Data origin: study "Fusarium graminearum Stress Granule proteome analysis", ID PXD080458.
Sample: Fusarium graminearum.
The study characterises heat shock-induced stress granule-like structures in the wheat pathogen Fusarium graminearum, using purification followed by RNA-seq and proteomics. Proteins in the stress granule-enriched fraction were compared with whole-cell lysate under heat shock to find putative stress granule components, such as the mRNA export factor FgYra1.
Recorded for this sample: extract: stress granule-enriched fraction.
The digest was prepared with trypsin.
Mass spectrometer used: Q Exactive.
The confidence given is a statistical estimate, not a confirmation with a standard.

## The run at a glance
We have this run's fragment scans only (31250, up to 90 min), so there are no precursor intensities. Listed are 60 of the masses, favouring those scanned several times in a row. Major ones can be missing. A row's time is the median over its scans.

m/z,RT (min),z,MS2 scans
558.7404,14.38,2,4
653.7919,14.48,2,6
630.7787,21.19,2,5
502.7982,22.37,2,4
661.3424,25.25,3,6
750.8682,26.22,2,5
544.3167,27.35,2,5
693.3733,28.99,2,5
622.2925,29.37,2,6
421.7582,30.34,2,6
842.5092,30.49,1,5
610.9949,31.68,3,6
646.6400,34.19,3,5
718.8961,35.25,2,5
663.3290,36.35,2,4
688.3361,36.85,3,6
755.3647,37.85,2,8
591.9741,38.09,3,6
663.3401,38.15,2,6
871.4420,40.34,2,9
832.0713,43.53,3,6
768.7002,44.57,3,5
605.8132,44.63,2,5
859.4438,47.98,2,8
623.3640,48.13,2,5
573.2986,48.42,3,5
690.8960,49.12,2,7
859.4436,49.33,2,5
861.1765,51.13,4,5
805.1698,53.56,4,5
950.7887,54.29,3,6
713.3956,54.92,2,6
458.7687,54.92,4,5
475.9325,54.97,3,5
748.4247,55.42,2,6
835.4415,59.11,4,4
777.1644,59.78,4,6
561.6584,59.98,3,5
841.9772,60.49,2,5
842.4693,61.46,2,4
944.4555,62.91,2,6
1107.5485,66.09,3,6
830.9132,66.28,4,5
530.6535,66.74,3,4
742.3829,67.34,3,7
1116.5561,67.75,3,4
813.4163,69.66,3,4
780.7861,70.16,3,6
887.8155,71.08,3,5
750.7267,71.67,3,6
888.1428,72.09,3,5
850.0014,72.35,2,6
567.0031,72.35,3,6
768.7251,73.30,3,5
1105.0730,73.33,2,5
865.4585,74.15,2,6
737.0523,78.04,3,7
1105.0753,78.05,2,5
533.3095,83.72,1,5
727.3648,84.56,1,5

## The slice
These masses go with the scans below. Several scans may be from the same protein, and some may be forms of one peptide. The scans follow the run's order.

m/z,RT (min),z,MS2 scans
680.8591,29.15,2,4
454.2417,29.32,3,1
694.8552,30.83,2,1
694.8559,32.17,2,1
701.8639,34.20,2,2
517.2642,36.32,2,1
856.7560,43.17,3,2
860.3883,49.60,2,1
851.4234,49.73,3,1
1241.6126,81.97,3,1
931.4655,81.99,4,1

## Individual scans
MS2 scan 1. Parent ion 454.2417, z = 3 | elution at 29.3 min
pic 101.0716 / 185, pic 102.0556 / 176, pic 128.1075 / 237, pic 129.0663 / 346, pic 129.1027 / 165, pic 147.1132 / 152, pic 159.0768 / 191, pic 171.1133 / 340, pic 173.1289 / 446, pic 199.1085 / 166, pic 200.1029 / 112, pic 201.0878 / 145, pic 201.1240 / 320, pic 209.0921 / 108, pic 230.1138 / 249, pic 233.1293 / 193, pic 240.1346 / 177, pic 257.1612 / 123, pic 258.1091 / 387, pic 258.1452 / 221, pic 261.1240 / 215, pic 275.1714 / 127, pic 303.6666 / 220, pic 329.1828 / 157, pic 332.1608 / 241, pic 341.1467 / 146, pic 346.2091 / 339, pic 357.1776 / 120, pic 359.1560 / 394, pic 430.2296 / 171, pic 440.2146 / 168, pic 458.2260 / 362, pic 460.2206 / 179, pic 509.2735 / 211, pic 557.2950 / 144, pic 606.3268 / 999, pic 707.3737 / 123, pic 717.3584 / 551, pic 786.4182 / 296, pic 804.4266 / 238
Best hit: VTGAEVPTPYAQK
Match confidence: confident
Other contenders: n/a
From: pyruvate dehydrogenase (acetyl-transferring) (FUG_LOCUS540531, A0A4U9F3K9, Gibberella zeae)
Identified fragments:
pic 101.0716 / 185 immonium Q, pic 102.0556 / 176 immonium E, pic 128.1075 / 237 ?, pic 129.0663 / 346 GA internal, pic 129.1027 / 165 y1-18, pic 147.1132 / 152 y1, pic 159.0768 / 191 TG internal, pic 171.1133 / 340 PT-28 internal, pic 173.1289 / 446 a2, pic 199.1085 / 166 PT internal, pic 200.1029 / 112 AQ internal, pic 201.0878 / 145 AE internal, pic 201.1240 / 320 b2, pic 209.0921 / 108 ?, pic 230.1138 / 249 TGA internal, pic 233.1293 / 193 PY-28 internal, pic 240.1346 / 177 b3-18, pic 257.1612 / 123 y2-18, pic 258.1091 / 387 GAE internal, pic 258.1452 / 221 b3, pic 261.1240 / 215 PY internal, pic 275.1714 / 127 y2, pic 303.6666 / 220 y5^2, pic 329.1828 / 157 b4, pic 332.1608 / 241 PYA internal, pic 341.1467 / 146 ?, pic 346.2091 / 339 y3, pic 357.1776 / 120 GAEV internal, pic 359.1560 / 394 TGAE internal, pic 430.2296 / 171 a5, pic 440.2146 / 168 b5-18, pic 458.2260 / 362 b5, pic 460.2206 / 179 PYAQ internal, pic 509.2735 / 211 y4, pic 557.2950 / 144 b6, pic 606.3268 / 999 y5, pic 707.3737 / 123 y6, pic 717.3584 / 551 ?, pic 786.4182 / 296 y7-18, pic 804.4266 / 238 y7

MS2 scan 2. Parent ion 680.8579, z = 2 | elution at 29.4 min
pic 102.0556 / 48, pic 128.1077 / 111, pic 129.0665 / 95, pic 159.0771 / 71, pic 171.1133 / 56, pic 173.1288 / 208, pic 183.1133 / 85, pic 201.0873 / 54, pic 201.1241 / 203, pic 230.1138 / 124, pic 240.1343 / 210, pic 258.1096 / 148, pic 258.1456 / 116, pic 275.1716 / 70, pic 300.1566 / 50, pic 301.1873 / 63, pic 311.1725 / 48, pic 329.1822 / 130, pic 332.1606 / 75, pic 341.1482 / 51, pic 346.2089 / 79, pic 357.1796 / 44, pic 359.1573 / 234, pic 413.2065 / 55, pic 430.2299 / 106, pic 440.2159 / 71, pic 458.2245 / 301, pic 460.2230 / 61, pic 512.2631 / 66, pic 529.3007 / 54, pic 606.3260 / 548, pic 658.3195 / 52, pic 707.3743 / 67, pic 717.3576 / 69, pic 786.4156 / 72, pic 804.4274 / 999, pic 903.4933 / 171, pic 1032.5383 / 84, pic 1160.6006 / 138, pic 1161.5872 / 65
The same neutral mass as scan 1, at another charge and at about the same time. Recurring here: scan 1's b3, b4, b5, y2, y3, y5, y6 and y7.
Best hit: VTGAEVPTPYAQK
Match confidence: confident
Other contenders: n/a
From: pyruvate dehydrogenase (acetyl-transferring) (FUG_LOCUS540531, A0A4U9F3K9, Gibberella zeae)
Identified fragments:
pic 102.0556 / 48 immonium E, pic 128.1077 / 111 ?, pic 129.0665 / 95 GA internal, pic 159.0771 / 71 TG internal, pic 171.1133 / 56 ?, pic 173.1288 / 208 a2, pic 183.1133 / 85 b2-18, pic 201.0873 / 54 AE internal, pic 201.1241 / 203 b2, pic 230.1138 / 124 TGA internal, pic 240.1343 / 210 b3-18, pic 258.1096 / 148 GAE internal, pic 258.1456 / 116 b3, pic 275.1716 / 70 y2, pic 300.1566 / 50 AEV internal, pic 301.1873 / 63 a4, pic 311.1725 / 48 b4-18, pic 329.1822 / 130 b4, pic 332.1606 / 75 PYA internal, pic 341.1482 / 51 ?, pic 346.2089 / 79 y3, pic 357.1796 / 44 GAEV internal, pic 359.1573 / 234 TGAE internal, pic 413.2065 / 55 ?, pic 430.2299 / 106 a5, pic 440.2159 / 71 b5-18, pic 458.2245 / 301 b5, pic 460.2230 / 61 PYAQ internal, pic 512.2631 / 66 ?, pic 529.3007 / 54 ?, pic 606.3260 / 548 y5, pic 658.3195 / 52 PTPYAQ internal, pic 707.3743 / 67 y6, pic 717.3576 / 69 ?, pic 786.4156 / 72 y7-18, pic 804.4274 / 999 y7, pic 903.4933 / 171 y8, pic 1032.5383 / 84 y9, pic 1160.6006 / 138 y11, pic 1161.5872 / 65 ?

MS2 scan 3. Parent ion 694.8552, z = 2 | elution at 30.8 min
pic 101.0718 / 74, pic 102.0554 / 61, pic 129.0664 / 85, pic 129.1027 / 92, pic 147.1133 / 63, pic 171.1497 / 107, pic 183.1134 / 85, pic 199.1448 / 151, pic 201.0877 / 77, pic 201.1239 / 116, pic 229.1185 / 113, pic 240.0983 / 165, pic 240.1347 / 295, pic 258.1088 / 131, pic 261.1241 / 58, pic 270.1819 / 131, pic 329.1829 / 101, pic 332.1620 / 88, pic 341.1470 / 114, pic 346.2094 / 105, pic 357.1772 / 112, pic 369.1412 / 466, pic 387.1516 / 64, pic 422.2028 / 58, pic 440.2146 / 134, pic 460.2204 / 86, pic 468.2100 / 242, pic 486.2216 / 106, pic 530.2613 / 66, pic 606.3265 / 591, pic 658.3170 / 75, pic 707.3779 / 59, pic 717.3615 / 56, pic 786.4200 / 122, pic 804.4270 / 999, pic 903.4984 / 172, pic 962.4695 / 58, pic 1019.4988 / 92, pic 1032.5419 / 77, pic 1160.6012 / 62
Compared with scan 1, the neutral mass is about 27.99 Da heavier. Shared peaks include that scan's y1, y3, y5, y6 and y7. Moved by the same mass: scan 1's b2 to 229.1185, b4 to 357.1772, b5 to 486.2216.
Best hit: VT[Formyl]GAEVPTPYAQK
Match confidence: likely
Other contenders: [Formyl]-VTGAEVPTPYAQK, unlikely
From: pyruvate dehydrogenase (acetyl-transferring) (FUG_LOCUS540531, A0A4U9F3K9, Gibberella zeae)
Identified fragments under the best match:
pic 101.0718 / 74 immonium Q, pic 102.0554 / 61 immonium E, pic 129.0664 / 85 GA internal, pic 129.1027 / 92 y1-18, pic 147.1133 / 63 y1, pic 171.1497 / 107 ?, pic 183.1134 / 85 ?, pic 199.1448 / 151 ?, pic 201.0877 / 77 AE internal, pic 201.1239 / 116 a2, pic 229.1185 / 113 b2, pic 240.0983 / 165 T[Formyl]GA-18 internal, pic 240.1347 / 295 ?, pic 258.1088 / 131 T[Formyl]GA internal, pic 261.1241 / 58 PY internal, pic 270.1819 / 131 ?, pic 329.1829 / 101 y3-17, pic 332.1620 / 88 PYA internal, pic 341.1470 / 114 ?, pic 346.2094 / 105 y3, pic 357.1772 / 112 b4, pic 369.1412 / 466 ?, pic 387.1516 / 64 T[Formyl]GAE internal, pic 422.2028 / 58 ?, pic 440.2146 / 134 ?, pic 460.2204 / 86 PYAQ internal, pic 468.2100 / 242 b5-18, pic 486.2216 / 106 b5, pic 530.2613 / 66 PTPYA internal, pic 606.3265 / 591 y5, pic 658.3170 / 75 PTPYAQ internal, pic 707.3779 / 59 y6, pic 717.3615 / 56 ?, pic 786.4200 / 122 y7-18, pic 804.4270 / 999 y7, pic 903.4984 / 172 y8, pic 962.4695 / 58 ?, pic 1019.4988 / 92 ?, pic 1032.5419 / 77 y9, pic 1160.6012 / 62 y11

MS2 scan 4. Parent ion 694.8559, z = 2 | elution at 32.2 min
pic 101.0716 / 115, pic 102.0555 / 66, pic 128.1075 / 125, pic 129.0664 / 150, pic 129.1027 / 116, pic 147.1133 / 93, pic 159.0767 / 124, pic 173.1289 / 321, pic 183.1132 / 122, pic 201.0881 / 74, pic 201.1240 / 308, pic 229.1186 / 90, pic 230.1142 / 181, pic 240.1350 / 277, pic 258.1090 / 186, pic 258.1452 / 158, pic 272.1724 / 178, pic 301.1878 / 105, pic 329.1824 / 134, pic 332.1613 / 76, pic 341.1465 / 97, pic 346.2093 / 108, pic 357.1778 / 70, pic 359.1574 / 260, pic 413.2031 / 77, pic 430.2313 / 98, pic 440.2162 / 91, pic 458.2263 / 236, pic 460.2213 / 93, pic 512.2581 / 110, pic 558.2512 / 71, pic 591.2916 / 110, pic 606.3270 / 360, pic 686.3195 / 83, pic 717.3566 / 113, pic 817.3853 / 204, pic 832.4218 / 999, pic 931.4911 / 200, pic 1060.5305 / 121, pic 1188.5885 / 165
Against scan 1, the neutral mass is about 27.99 Da heavier. Shared peaks include scan 1's b2, b3, b4, b5, y1, y3 and y5. Moved by the same mass: that scan's y7 to 832.4218.
Best hit: VTGAEVPT[Formyl]PYAQK
Match confidence: probable
Other contenders: n/a
From: pyruvate dehydrogenase (acetyl-transferring) (FUG_LOCUS540531, A0A4U9F3K9, Gibberella zeae)
Identified fragments:
pic 101.0716 / 115 immonium Q, pic 102.0555 / 66 immonium E, pic 128.1075 / 125 ?, pic 129.0664 / 150 GA internal, pic 129.1027 / 116 y1-18, pic 147.1133 / 93 y1, pic 159.0767 / 124 TG internal, pic 173.1289 / 321 a2, pic 183.1132 / 122 b2-18, pic 201.0881 / 74 AE internal, pic 201.1240 / 308 b2, pic 229.1186 / 90 EV internal, pic 230.1142 / 181 TGA internal, pic 240.1350 / 277 b3-18, pic 258.1090 / 186 GAE internal, pic 258.1452 / 158 b3, pic 272.1724 / 178 ?, pic 301.1878 / 105 a4, pic 329.1824 / 134 b4, pic 332.1613 / 76 PYA internal, pic 341.1465 / 97 ?, pic 346.2093 / 108 y3, pic 357.1778 / 70 GAEV internal, pic 359.1574 / 260 TGAE internal, pic 413.2031 / 77 ?, pic 430.2313 / 98 a5, pic 440.2162 / 91 b5-18, pic 458.2263 / 236 b5, pic 460.2213 / 93 PYAQ internal, pic 512.2581 / 110 ?, pic 558.2512 / 71 ?, pic 591.2916 / 110 ?, pic 606.3270 / 360 y5, pic 686.3195 / 83 PT[Formyl]PYAQ internal, pic 717.3566 / 113 y6-18, pic 817.3853 / 204 ?, pic 832.4218 / 999 y7, pic 931.4911 / 200 y8, pic 1060.5305 / 121 y9, pic 1188.5885 / 165 y11

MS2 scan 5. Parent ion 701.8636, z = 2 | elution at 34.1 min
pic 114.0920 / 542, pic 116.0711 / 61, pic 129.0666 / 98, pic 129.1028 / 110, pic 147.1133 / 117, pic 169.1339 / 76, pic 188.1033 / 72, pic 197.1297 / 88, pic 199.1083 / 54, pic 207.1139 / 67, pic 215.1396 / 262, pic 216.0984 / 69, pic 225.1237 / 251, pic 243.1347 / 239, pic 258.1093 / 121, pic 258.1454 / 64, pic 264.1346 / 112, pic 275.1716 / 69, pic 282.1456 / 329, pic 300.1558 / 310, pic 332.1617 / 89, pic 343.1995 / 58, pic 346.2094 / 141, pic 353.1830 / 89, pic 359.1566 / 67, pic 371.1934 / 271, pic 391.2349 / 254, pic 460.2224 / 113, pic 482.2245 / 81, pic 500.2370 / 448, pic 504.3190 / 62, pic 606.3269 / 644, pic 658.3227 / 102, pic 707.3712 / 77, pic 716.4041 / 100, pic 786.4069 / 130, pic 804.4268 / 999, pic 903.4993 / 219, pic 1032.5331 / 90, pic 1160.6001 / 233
Against scan 1, the neutral mass is about 42.01 Da heavier. Recurring here: scan 1's y1, y2, y3, y5, y6 and y7. Shifted by that mass: scan 1's b2 to 243.1347, b3 to 300.1558, b4 to 371.1934, b5 to 500.2370.
Best hit: [Acetyl]-VTGAEVPTPYAQK
Match confidence: probable
Other contenders: n/a
From: pyruvate dehydrogenase (acetyl-transferring) (FUG_LOCUS540531, A0A4U9F3K9, Gibberella zeae)
Identified fragments:
pic 114.0920 / 542 a1, pic 116.0711 / 61 ?, pic 129.0666 / 98 GA internal, pic 129.1028 / 110 y1-18, pic 147.1133 / 117 y1, pic 169.1339 / 76 VP-28 internal, pic 188.1033 / 72 ?, pic 197.1297 / 88 VP internal, pic 199.1083 / 54 PT internal, pic 207.1139 / 67 ?, pic 215.1396 / 262 a2, pic 216.0984 / 69 ?, pic 225.1237 / 251 b2-18, pic 243.1347 / 239 b2, pic 258.1093 / 121 GAE internal, pic 258.1454 / 64 y2-17, pic 264.1346 / 112 ?, pic 275.1716 / 69 y2, pic 282.1456 / 329 b3-18, pic 300.1558 / 310 b3, pic 332.1617 / 89 PYA internal, pic 343.1995 / 58 a4, pic 346.2094 / 141 y3, pic 353.1830 / 89 b4-18, pic 359.1566 / 67 TGAE internal, pic 371.1934 / 271 b4, pic 391.2349 / 254 ?, pic 460.2224 / 113 PYAQ internal, pic 482.2245 / 81 b5-18, pic 500.2370 / 448 b5, pic 504.3190 / 62 ?, pic 606.3269 / 644 y5, pic 658.3227 / 102 PTPYAQ internal, pic 707.3712 / 77 y6, pic 716.4041 / 100 ?, pic 786.4069 / 130 ?, pic 804.4268 / 999 y7, pic 903.4993 / 219 y8, pic 1032.5331 / 90 y9, pic 1160.6001 / 233 y11

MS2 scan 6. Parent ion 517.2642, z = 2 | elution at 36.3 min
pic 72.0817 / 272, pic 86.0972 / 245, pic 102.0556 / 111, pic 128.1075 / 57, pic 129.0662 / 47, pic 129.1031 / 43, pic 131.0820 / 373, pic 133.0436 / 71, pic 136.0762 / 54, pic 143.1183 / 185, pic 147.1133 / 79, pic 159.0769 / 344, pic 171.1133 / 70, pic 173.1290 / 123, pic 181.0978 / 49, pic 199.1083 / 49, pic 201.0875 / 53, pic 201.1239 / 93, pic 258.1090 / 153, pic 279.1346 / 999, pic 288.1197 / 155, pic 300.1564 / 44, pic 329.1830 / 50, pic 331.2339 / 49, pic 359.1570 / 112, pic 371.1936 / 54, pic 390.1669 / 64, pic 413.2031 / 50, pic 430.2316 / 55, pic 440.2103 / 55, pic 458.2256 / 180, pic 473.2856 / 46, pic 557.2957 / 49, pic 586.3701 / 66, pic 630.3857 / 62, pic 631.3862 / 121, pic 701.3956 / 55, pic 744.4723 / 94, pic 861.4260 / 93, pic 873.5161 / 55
Compared with scan 2, the neutral mass is about 327.19 Da lighter. Recurring here: scan 2's b2, b4 and b5. Moved by the same mass: that scan's y5 to 279.1346 (y2 here).
Best hit: VTGAEVPTPY
Match confidence: confident
Other contenders: n/a
From: pyruvate dehydrogenase (acetyl-transferring) (FUG_LOCUS540531, A0A4U9F3K9, Gibberella zeae)
Identified fragments:
pic 72.0817 / 272 immonium V, pic 86.0972 / 245 ?, pic 102.0556 / 111 immonium E, pic 128.1075 / 57 ?, pic 129.0662 / 47 ?, pic 129.1031 / 43 ?, pic 131.0820 / 373 ?, pic 133.0436 / 71 ?, pic 136.0762 / 54 immonium Y, pic 143.1183 / 185 ?, pic 147.1133 / 79 ?, pic 159.0769 / 344 ?, pic 171.1133 / 70 ?, pic 173.1290 / 123 a2, pic 181.0978 / 49 ?, pic 199.1083 / 49 ?, pic 201.0875 / 53 ?, pic 201.1239 / 93 b2, pic 258.1090 / 153 GAE internal, pic 279.1346 / 999 y2, pic 288.1197 / 155 ?, pic 300.1564 / 44 AEV internal, pic 329.1830 / 50 b4, pic 331.2339 / 49 ?, pic 359.1570 / 112 TGAE internal, pic 371.1936 / 54 ?, pic 390.1669 / 64 ?, pic 413.2031 / 50 ?, pic 430.2316 / 55 a5, pic 440.2103 / 55 b5-18, pic 458.2256 / 180 b5, pic 473.2856 / 46 ?, pic 557.2957 / 49 b6, pic 586.3701 / 66 ?, pic 630.3857 / 62 ?, pic 631.3862 / 121 ?, pic 701.3956 / 55 ?, pic 744.4723 / 94 ?, pic 861.4260 / 93 ?, pic 873.5161 / 55 ?

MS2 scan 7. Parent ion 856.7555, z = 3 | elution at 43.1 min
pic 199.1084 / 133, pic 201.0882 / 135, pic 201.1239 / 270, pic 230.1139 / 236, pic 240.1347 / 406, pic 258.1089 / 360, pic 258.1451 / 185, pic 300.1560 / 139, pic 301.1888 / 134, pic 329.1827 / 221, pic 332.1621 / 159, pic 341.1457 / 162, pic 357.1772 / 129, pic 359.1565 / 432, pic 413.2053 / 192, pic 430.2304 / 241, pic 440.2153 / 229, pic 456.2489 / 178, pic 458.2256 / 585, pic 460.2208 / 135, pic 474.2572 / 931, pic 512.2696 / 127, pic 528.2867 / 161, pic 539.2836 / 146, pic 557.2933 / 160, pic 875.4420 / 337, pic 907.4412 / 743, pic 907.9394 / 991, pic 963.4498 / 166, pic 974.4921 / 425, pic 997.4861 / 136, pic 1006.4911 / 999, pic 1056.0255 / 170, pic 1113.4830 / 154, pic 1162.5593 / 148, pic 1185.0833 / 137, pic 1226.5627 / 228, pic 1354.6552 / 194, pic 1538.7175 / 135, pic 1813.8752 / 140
Relative to scan 1, the neutral mass is about 1207.54 Da heavier. Shared peaks include that scan's b2, b3, b4, b5 and b6. Moved by the same mass, divided by the ion's charge: scan 1's y1 to 1354.6552 (y11 here), y5 to 1813.8752 (y15 here), y5^2 to 907.4412 (y15^2 here).
Best hit: VTGAEVPTPYAQKLEEM[Oxidation]SFPTEK
Match confidence: probable
Other contenders: n/a
From: pyruvate dehydrogenase (acetyl-transferring) (FUG_LOCUS540531, A0A4U9F3K9, Gibberella zeae)
Identified fragments:
pic 199.1084 / 133 PT internal, pic 201.0882 / 135 AE internal, pic 201.1239 / 270 b2, pic 230.1139 / 236 TGA internal, pic 240.1347 / 406 b3-18, pic 258.1089 / 360 GAE internal, pic 258.1451 / 185 b3, pic 300.1560 / 139 AEV internal, pic 301.1888 / 134 a4, pic 329.1827 / 221 b4, pic 332.1621 / 159 PYA internal, pic 341.1457 / 162 ?, pic 357.1772 / 129 GAEV internal, pic 359.1565 / 432 TGAE internal, pic 413.2053 / 192 ?, pic 430.2304 / 241 a5, pic 440.2153 / 229 b5-18, pic 456.2489 / 178 y4-18, pic 458.2256 / 585 b5, pic 460.2208 / 135 PYAQ internal, pic 474.2572 / 931 y4, pic 512.2696 / 127 ?, pic 528.2867 / 161 ?, pic 539.2836 / 146 b6-18, pic 557.2933 / 160 b6, pic 875.4420 / 337 y15-64^2, pic 907.4412 / 743 y15^2, pic 907.9394 / 991 y15^2 M+1, pic 963.4498 / 166 ?, pic 974.4921 / 425 y17-64^2, pic 997.4861 / 136 ?, pic 1006.4911 / 999 y17^2, pic 1056.0255 / 170 y18^2, pic 1113.4830 / 154 y9, pic 1162.5593 / 148 y10-64, pic 1185.0833 / 137 ?, pic 1226.5627 / 228 y10, pic 1354.6552 / 194 y11, pic 1538.7175 / 135 ?, pic 1813.8752 / 140 y15

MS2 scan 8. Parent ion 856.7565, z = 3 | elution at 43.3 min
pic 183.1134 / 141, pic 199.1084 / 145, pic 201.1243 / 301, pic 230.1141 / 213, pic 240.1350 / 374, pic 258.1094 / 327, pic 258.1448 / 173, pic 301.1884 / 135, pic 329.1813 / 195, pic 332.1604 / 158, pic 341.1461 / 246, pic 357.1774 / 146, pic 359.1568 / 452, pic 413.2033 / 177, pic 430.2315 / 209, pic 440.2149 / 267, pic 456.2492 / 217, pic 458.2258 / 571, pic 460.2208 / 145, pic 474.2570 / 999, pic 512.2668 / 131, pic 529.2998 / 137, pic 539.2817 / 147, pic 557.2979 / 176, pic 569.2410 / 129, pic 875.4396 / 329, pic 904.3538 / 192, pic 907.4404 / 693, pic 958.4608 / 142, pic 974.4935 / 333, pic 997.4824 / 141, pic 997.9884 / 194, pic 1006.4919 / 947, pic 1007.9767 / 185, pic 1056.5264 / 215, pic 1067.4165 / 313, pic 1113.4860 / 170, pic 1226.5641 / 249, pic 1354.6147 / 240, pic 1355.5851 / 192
Same precursor as scan 7 and at about the same time. The peaks in common include scan 7's b4, b5, b6, y4, y9, y10, y15^2 and y17^2.
Best hit: VTGAEVPTPYAQKLEEM[Oxidation]SFPTEK
Match confidence: probable
Other contenders: n/a
From: pyruvate dehydrogenase (acetyl-transferring) (FUG_LOCUS540531, A0A4U9F3K9, Gibberella zeae)
Identified fragments:
pic 183.1134 / 141 b2-18, pic 199.1084 / 145 PT internal, pic 201.1243 / 301 b2, pic 230.1141 / 213 TGA internal, pic 240.1350 / 374 b3-18, pic 258.1094 / 327 GAE internal, pic 258.1448 / 173 b3, pic 301.1884 / 135 a4, pic 329.1813 / 195 b4, pic 332.1604 / 158 PYA internal, pic 341.1461 / 246 ?, pic 357.1774 / 146 GAEV internal, pic 359.1568 / 452 TGAE internal, pic 413.2033 / 177 ?, pic 430.2315 / 209 a5, pic 440.2149 / 267 b5-18, pic 456.2492 / 217 y4-18, pic 458.2258 / 571 b5, pic 460.2208 / 145 PYAQ internal, pic 474.2570 / 999 y4, pic 512.2668 / 131 ?, pic 529.2998 / 137 a6, pic 539.2817 / 147 b6-18, pic 557.2979 / 176 b6, pic 569.2410 / 129 ?, pic 875.4396 / 329 y15-64^2, pic 904.3538 / 192 ?, pic 907.4404 / 693 y15^2, pic 958.4608 / 142 ?, pic 974.4935 / 333 y17-64^2, pic 997.4824 / 141 ?, pic 997.9884 / 194 ?, pic 1006.4919 / 947 y17^2, pic 1007.9767 / 185 ?, pic 1056.5264 / 215 ?, pic 1067.4165 / 313 ?, pic 1113.4860 / 170 y9, pic 1226.5641 / 249 y10, pic 1354.6147 / 240 ?, pic 1355.5851 / 192 ?

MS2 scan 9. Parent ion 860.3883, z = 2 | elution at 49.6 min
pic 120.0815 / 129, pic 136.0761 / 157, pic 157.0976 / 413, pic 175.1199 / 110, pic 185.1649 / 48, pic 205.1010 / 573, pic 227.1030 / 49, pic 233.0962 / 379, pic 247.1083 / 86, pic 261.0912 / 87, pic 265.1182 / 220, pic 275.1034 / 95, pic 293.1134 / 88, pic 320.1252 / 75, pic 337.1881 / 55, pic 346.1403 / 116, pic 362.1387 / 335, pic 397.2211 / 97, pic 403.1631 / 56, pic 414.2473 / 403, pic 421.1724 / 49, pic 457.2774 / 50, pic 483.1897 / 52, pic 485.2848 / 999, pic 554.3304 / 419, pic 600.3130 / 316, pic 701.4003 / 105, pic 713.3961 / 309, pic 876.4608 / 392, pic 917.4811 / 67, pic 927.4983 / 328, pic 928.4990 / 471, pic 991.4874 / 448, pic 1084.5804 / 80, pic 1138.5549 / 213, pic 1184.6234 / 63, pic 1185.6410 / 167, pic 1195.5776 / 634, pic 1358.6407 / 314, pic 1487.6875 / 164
Best hit: TMEYGFDYLDAPAAR
Match confidence: confident
Other contenders: n/a
From: pyruvate dehydrogenase (acetyl-transferring) (FUG_LOCUS540531, A0A4U9F3K9, Gibberella zeae)
Identified fragments:
pic 120.0815 / 129 immonium F, pic 136.0761 / 157 immonium Y, pic 157.0976 / 413 ?, pic 175.1199 / 110 y1, pic 185.1649 / 48 ?, pic 205.1010 / 573 a2, pic 227.1030 / 49 ?, pic 233.0962 / 379 b2, pic 247.1083 / 86 ?, pic 261.0912 / 87 ME internal, pic 265.1182 / 220 EY-28 internal, pic 275.1034 / 95 EY-18 internal, pic 293.1134 / 88 EY internal, pic 320.1252 / 75 GFD internal, pic 337.1881 / 55 ?, pic 346.1403 / 116 ?, pic 362.1387 / 335 b3, pic 397.2211 / 97 y4-17, pic 403.1631 / 56 ?, pic 414.2473 / 403 y4, pic 421.1724 / 49 ?, pic 457.2774 / 50 ?, pic 483.1897 / 52 YGFD internal, pic 485.2848 / 999 y5, pic 554.3304 / 419 ?, pic 600.3130 / 316 y6, pic 701.4003 / 105 ?, pic 713.3961 / 309 y7, pic 876.4608 / 392 y8, pic 917.4811 / 67 ?, pic 927.4983 / 328 ?, pic 928.4990 / 471 ?, pic 991.4874 / 448 y9, pic 1084.5804 / 80 ?, pic 1138.5549 / 213 y10, pic 1184.6234 / 63 ?, pic 1185.6410 / 167 ?, pic 1195.5776 / 634 y11, pic 1358.6407 / 314 y12, pic 1487.6875 / 164 y13

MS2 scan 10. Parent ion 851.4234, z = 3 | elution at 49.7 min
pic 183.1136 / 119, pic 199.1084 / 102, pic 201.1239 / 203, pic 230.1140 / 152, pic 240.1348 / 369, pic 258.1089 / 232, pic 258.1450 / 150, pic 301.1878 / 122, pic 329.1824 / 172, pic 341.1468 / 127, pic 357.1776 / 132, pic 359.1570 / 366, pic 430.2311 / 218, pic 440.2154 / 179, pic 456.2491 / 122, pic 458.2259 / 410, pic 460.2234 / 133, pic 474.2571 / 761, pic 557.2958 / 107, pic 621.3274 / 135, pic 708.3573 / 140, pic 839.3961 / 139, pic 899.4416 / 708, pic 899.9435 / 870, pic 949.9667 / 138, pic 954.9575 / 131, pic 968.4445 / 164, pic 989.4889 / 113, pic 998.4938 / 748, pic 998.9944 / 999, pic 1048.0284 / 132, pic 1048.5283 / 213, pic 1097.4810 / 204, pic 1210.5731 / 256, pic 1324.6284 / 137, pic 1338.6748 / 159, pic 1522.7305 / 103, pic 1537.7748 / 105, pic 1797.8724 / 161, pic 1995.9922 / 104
Against scan 7, the neutral mass is about 16.00 Da lighter. Recurring here: scan 7's b2, b3, b4, b5, b6 and y4. Shifted by that mass, divided by the ion's charge: scan 7's y9 to 1097.4810, y10 to 1210.5731, y11 to 1338.6748, y15 to 1797.8724, y15^2 to 899.4416.
Best hit: VTGAEVPTPYAQKLEEMSFPTEK
Match confidence: confident
Other contenders: n/a
From: pyruvate dehydrogenase (acetyl-transferring) (FUG_LOCUS540531, A0A4U9F3K9, Gibberella zeae)
Identified fragments:
pic 183.1136 / 119 b2-18, pic 199.1084 / 102 PT internal, pic 201.1239 / 203 b2, pic 230.1140 / 152 TGA internal, pic 240.1348 / 369 b3-18, pic 258.1089 / 232 GAE internal, pic 258.1450 / 150 b3, pic 301.1878 / 122 a4, pic 329.1824 / 172 b4, pic 341.1468 / 127 ?, pic 357.1776 / 132 GAEV internal, pic 359.1570 / 366 TGAE internal, pic 430.2311 / 218 a5, pic 440.2154 / 179 b5-18, pic 456.2491 / 122 y4-18, pic 458.2259 / 410 b5, pic 460.2234 / 133 PYAQ internal, pic 474.2571 / 761 y4, pic 557.2958 / 107 b6, pic 621.3274 / 135 y5, pic 708.3573 / 140 y6, pic 839.3961 / 139 y7, pic 899.4416 / 708 y15^2, pic 899.9435 / 870 y15^2 M+1, pic 949.9667 / 138 y16^2, pic 954.9575 / 131 ?, pic 968.4445 / 164 y8, pic 989.4889 / 113 y17-18^2, pic 998.4938 / 748 y17^2, pic 998.9944 / 999 y17^2 M+1, pic 1048.0284 / 132 y18^2, pic 1048.5283 / 213 y18^2 M+1, pic 1097.4810 / 204 y9, pic 1210.5731 / 256 y10, pic 1324.6284 / 137 ?, pic 1338.6748 / 159 y11, pic 1522.7305 / 103 ?, pic 1537.7748 / 105 y13, pic 1797.8724 / 161 y15, pic 1995.9922 / 104 y17

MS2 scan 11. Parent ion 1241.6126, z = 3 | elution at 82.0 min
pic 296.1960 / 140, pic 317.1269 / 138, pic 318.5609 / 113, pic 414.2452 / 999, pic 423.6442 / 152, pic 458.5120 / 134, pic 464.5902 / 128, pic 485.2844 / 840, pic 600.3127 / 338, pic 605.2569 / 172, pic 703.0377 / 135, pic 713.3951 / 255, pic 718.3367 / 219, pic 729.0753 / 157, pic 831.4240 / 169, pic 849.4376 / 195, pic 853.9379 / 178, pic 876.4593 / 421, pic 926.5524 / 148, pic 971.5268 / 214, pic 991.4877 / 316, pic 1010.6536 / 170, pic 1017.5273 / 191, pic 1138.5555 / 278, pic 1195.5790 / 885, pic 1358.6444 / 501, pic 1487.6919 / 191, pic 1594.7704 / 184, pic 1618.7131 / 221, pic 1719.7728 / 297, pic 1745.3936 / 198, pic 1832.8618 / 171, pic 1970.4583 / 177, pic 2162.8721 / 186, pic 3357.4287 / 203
Compared with scan 9, the neutral mass is about 2003.05 Da heavier. Recurring here: that scan's y6, y7, y8, y9, y10, y11, y12 and y13.
Best hit: LLSVESGYPAFGVGSEILALTMEYGFDYLDAPAAR
Match confidence: probable
Other contenders: n/a
From: pyruvate dehydrogenase (acetyl-transferring) (FUG_LOCUS540531, A0A4U9F3K9, Gibberella zeae)
Identified fragments:
pic 296.1960 / 140 b3-18, pic 317.1269 / 138 ?, pic 318.5609 / 113 ?, pic 414.2452 / 999 y4, pic 423.6442 / 152 ?, pic 458.5120 / 134 ?, pic 464.5902 / 128 ?, pic 485.2844 / 840 y5, pic 600.3127 / 338 y6, pic 605.2569 / 172 ?, pic 703.0377 / 135 ?, pic 713.3951 / 255 y7, pic 718.3367 / 219 ?, pic 729.0753 / 157 ?, pic 831.4240 / 169 b8-18, pic 849.4376 / 195 b8, pic 853.9379 / 178 ?, pic 876.4593 / 421 y8, pic 926.5524 / 148 ?, pic 971.5268 / 214 ?, pic 991.4877 / 316 y9, pic 1010.6536 / 170 ?, pic 1017.5273 / 191 b10, pic 1138.5555 / 278 y10, pic 1195.5790 / 885 y11, pic 1358.6444 / 501 y12, pic 1487.6919 / 191 y13, pic 1594.7704 / 184 ?, pic 1618.7131 / 221 y14, pic 1719.7728 / 297 y15, pic 1745.3936 / 198 ?, pic 1832.8618 / 171 y16, pic 1970.4583 / 177 ?, pic 2162.8721 / 186 ?, pic 3357.4287 / 203 ?

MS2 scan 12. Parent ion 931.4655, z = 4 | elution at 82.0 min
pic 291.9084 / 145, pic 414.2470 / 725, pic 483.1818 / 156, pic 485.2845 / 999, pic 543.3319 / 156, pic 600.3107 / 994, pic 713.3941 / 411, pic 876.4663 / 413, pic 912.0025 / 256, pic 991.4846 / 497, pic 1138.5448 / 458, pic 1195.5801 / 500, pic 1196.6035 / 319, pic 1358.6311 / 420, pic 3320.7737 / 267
The same neutral mass as scan 11, in a different charge state and at about the same time. The peaks in common include that scan's y5, y6, y7, y8, y9, y10, y11 and y12.
Best hit: LLSVESGYPAFGVGSEILALTMEYGFDYLDAPAAR
Match confidence: probable
Other contenders: n/a
From: pyruvate dehydrogenase (acetyl-transferring) (FUG_LOCUS540531, A0A4U9F3K9, Gibberella zeae)
Identified fragments:
pic 291.9084 / 145 ?, pic 414.2470 / 725 y4, pic 483.1818 / 156 ?, pic 485.2845 / 999 y5, pic 543.3319 / 156 ?, pic 600.3107 / 994 y6, pic 713.3941 / 411 y7, pic 876.4663 / 413 y8, pic 912.0025 / 256 ?, pic 991.4846 / 497 y9, pic 1138.5448 / 458 y10, pic 1195.5801 / 500 y11, pic 1196.6035 / 319 ?, pic 1358.6311 / 420 y12, pic 3320.7737 / 267 ?

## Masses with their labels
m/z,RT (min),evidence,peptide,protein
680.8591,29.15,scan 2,VTGAEVPTPYAQK,pyruvate dehydrogenase (acetyl-transferring) (A0A4U9F3K9)
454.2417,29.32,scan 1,VTGAEVPTPYAQK,pyruvate dehydrogenase (acetyl-transferring) (A0A4U9F3K9)
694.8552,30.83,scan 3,VT[Formyl]GAEVPTPYAQK (site uncertain),pyruvate dehydrogenase (acetyl-transferring) (A0A4U9F3K9)
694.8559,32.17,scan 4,VTGAEVPT[Formyl]PYAQK,pyruvate dehydrogenase (acetyl-transferring) (A0A4U9F3K9)
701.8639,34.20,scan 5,[Acetyl]-VTGAEVPTPYAQK,pyruvate dehydrogenase (acetyl-transferring) (A0A4U9F3K9)
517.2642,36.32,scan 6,VTGAEVPTPY,pyruvate dehydrogenase (acetyl-transferring) (A0A4U9F3K9)
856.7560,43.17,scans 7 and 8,VTGAEVPTPYAQKLEEM[Oxidation]SFPTEK,pyruvate dehydrogenase (acetyl-transferring) (A0A4U9F3K9)
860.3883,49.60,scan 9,TMEYGFDYLDAPAAR,pyruvate dehydrogenase (acetyl-transferring) (A0A4U9F3K9)
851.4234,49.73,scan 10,VTGAEVPTPYAQKLEEMSFPTEK,pyruvate dehydrogenase (acetyl-transferring) (A0A4U9F3K9)
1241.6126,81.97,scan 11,LLSVESGYPAFGVGSEILALTMEYGFDYLDAPAAR,pyruvate dehydrogenase (acetyl-transferring) (A0A4U9F3K9)
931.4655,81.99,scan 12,LLSVESGYPAFGVGSEILALTMEYGFDYLDAPAAR,pyruvate dehydrogenase (acetyl-transferring) (A0A4U9F3K9)

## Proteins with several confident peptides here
- Scans 1, 2, 3, 4, 5, 6, 7, 8, 9, 10, 11 and 12: 5 peptides of pyruvate dehydrogenase (acetyl-transferring) (FUG_LOCUS540531, A0A4U9F3K9, Gibberella zeae). These scans cover residues 317-374 of its 1664 residues.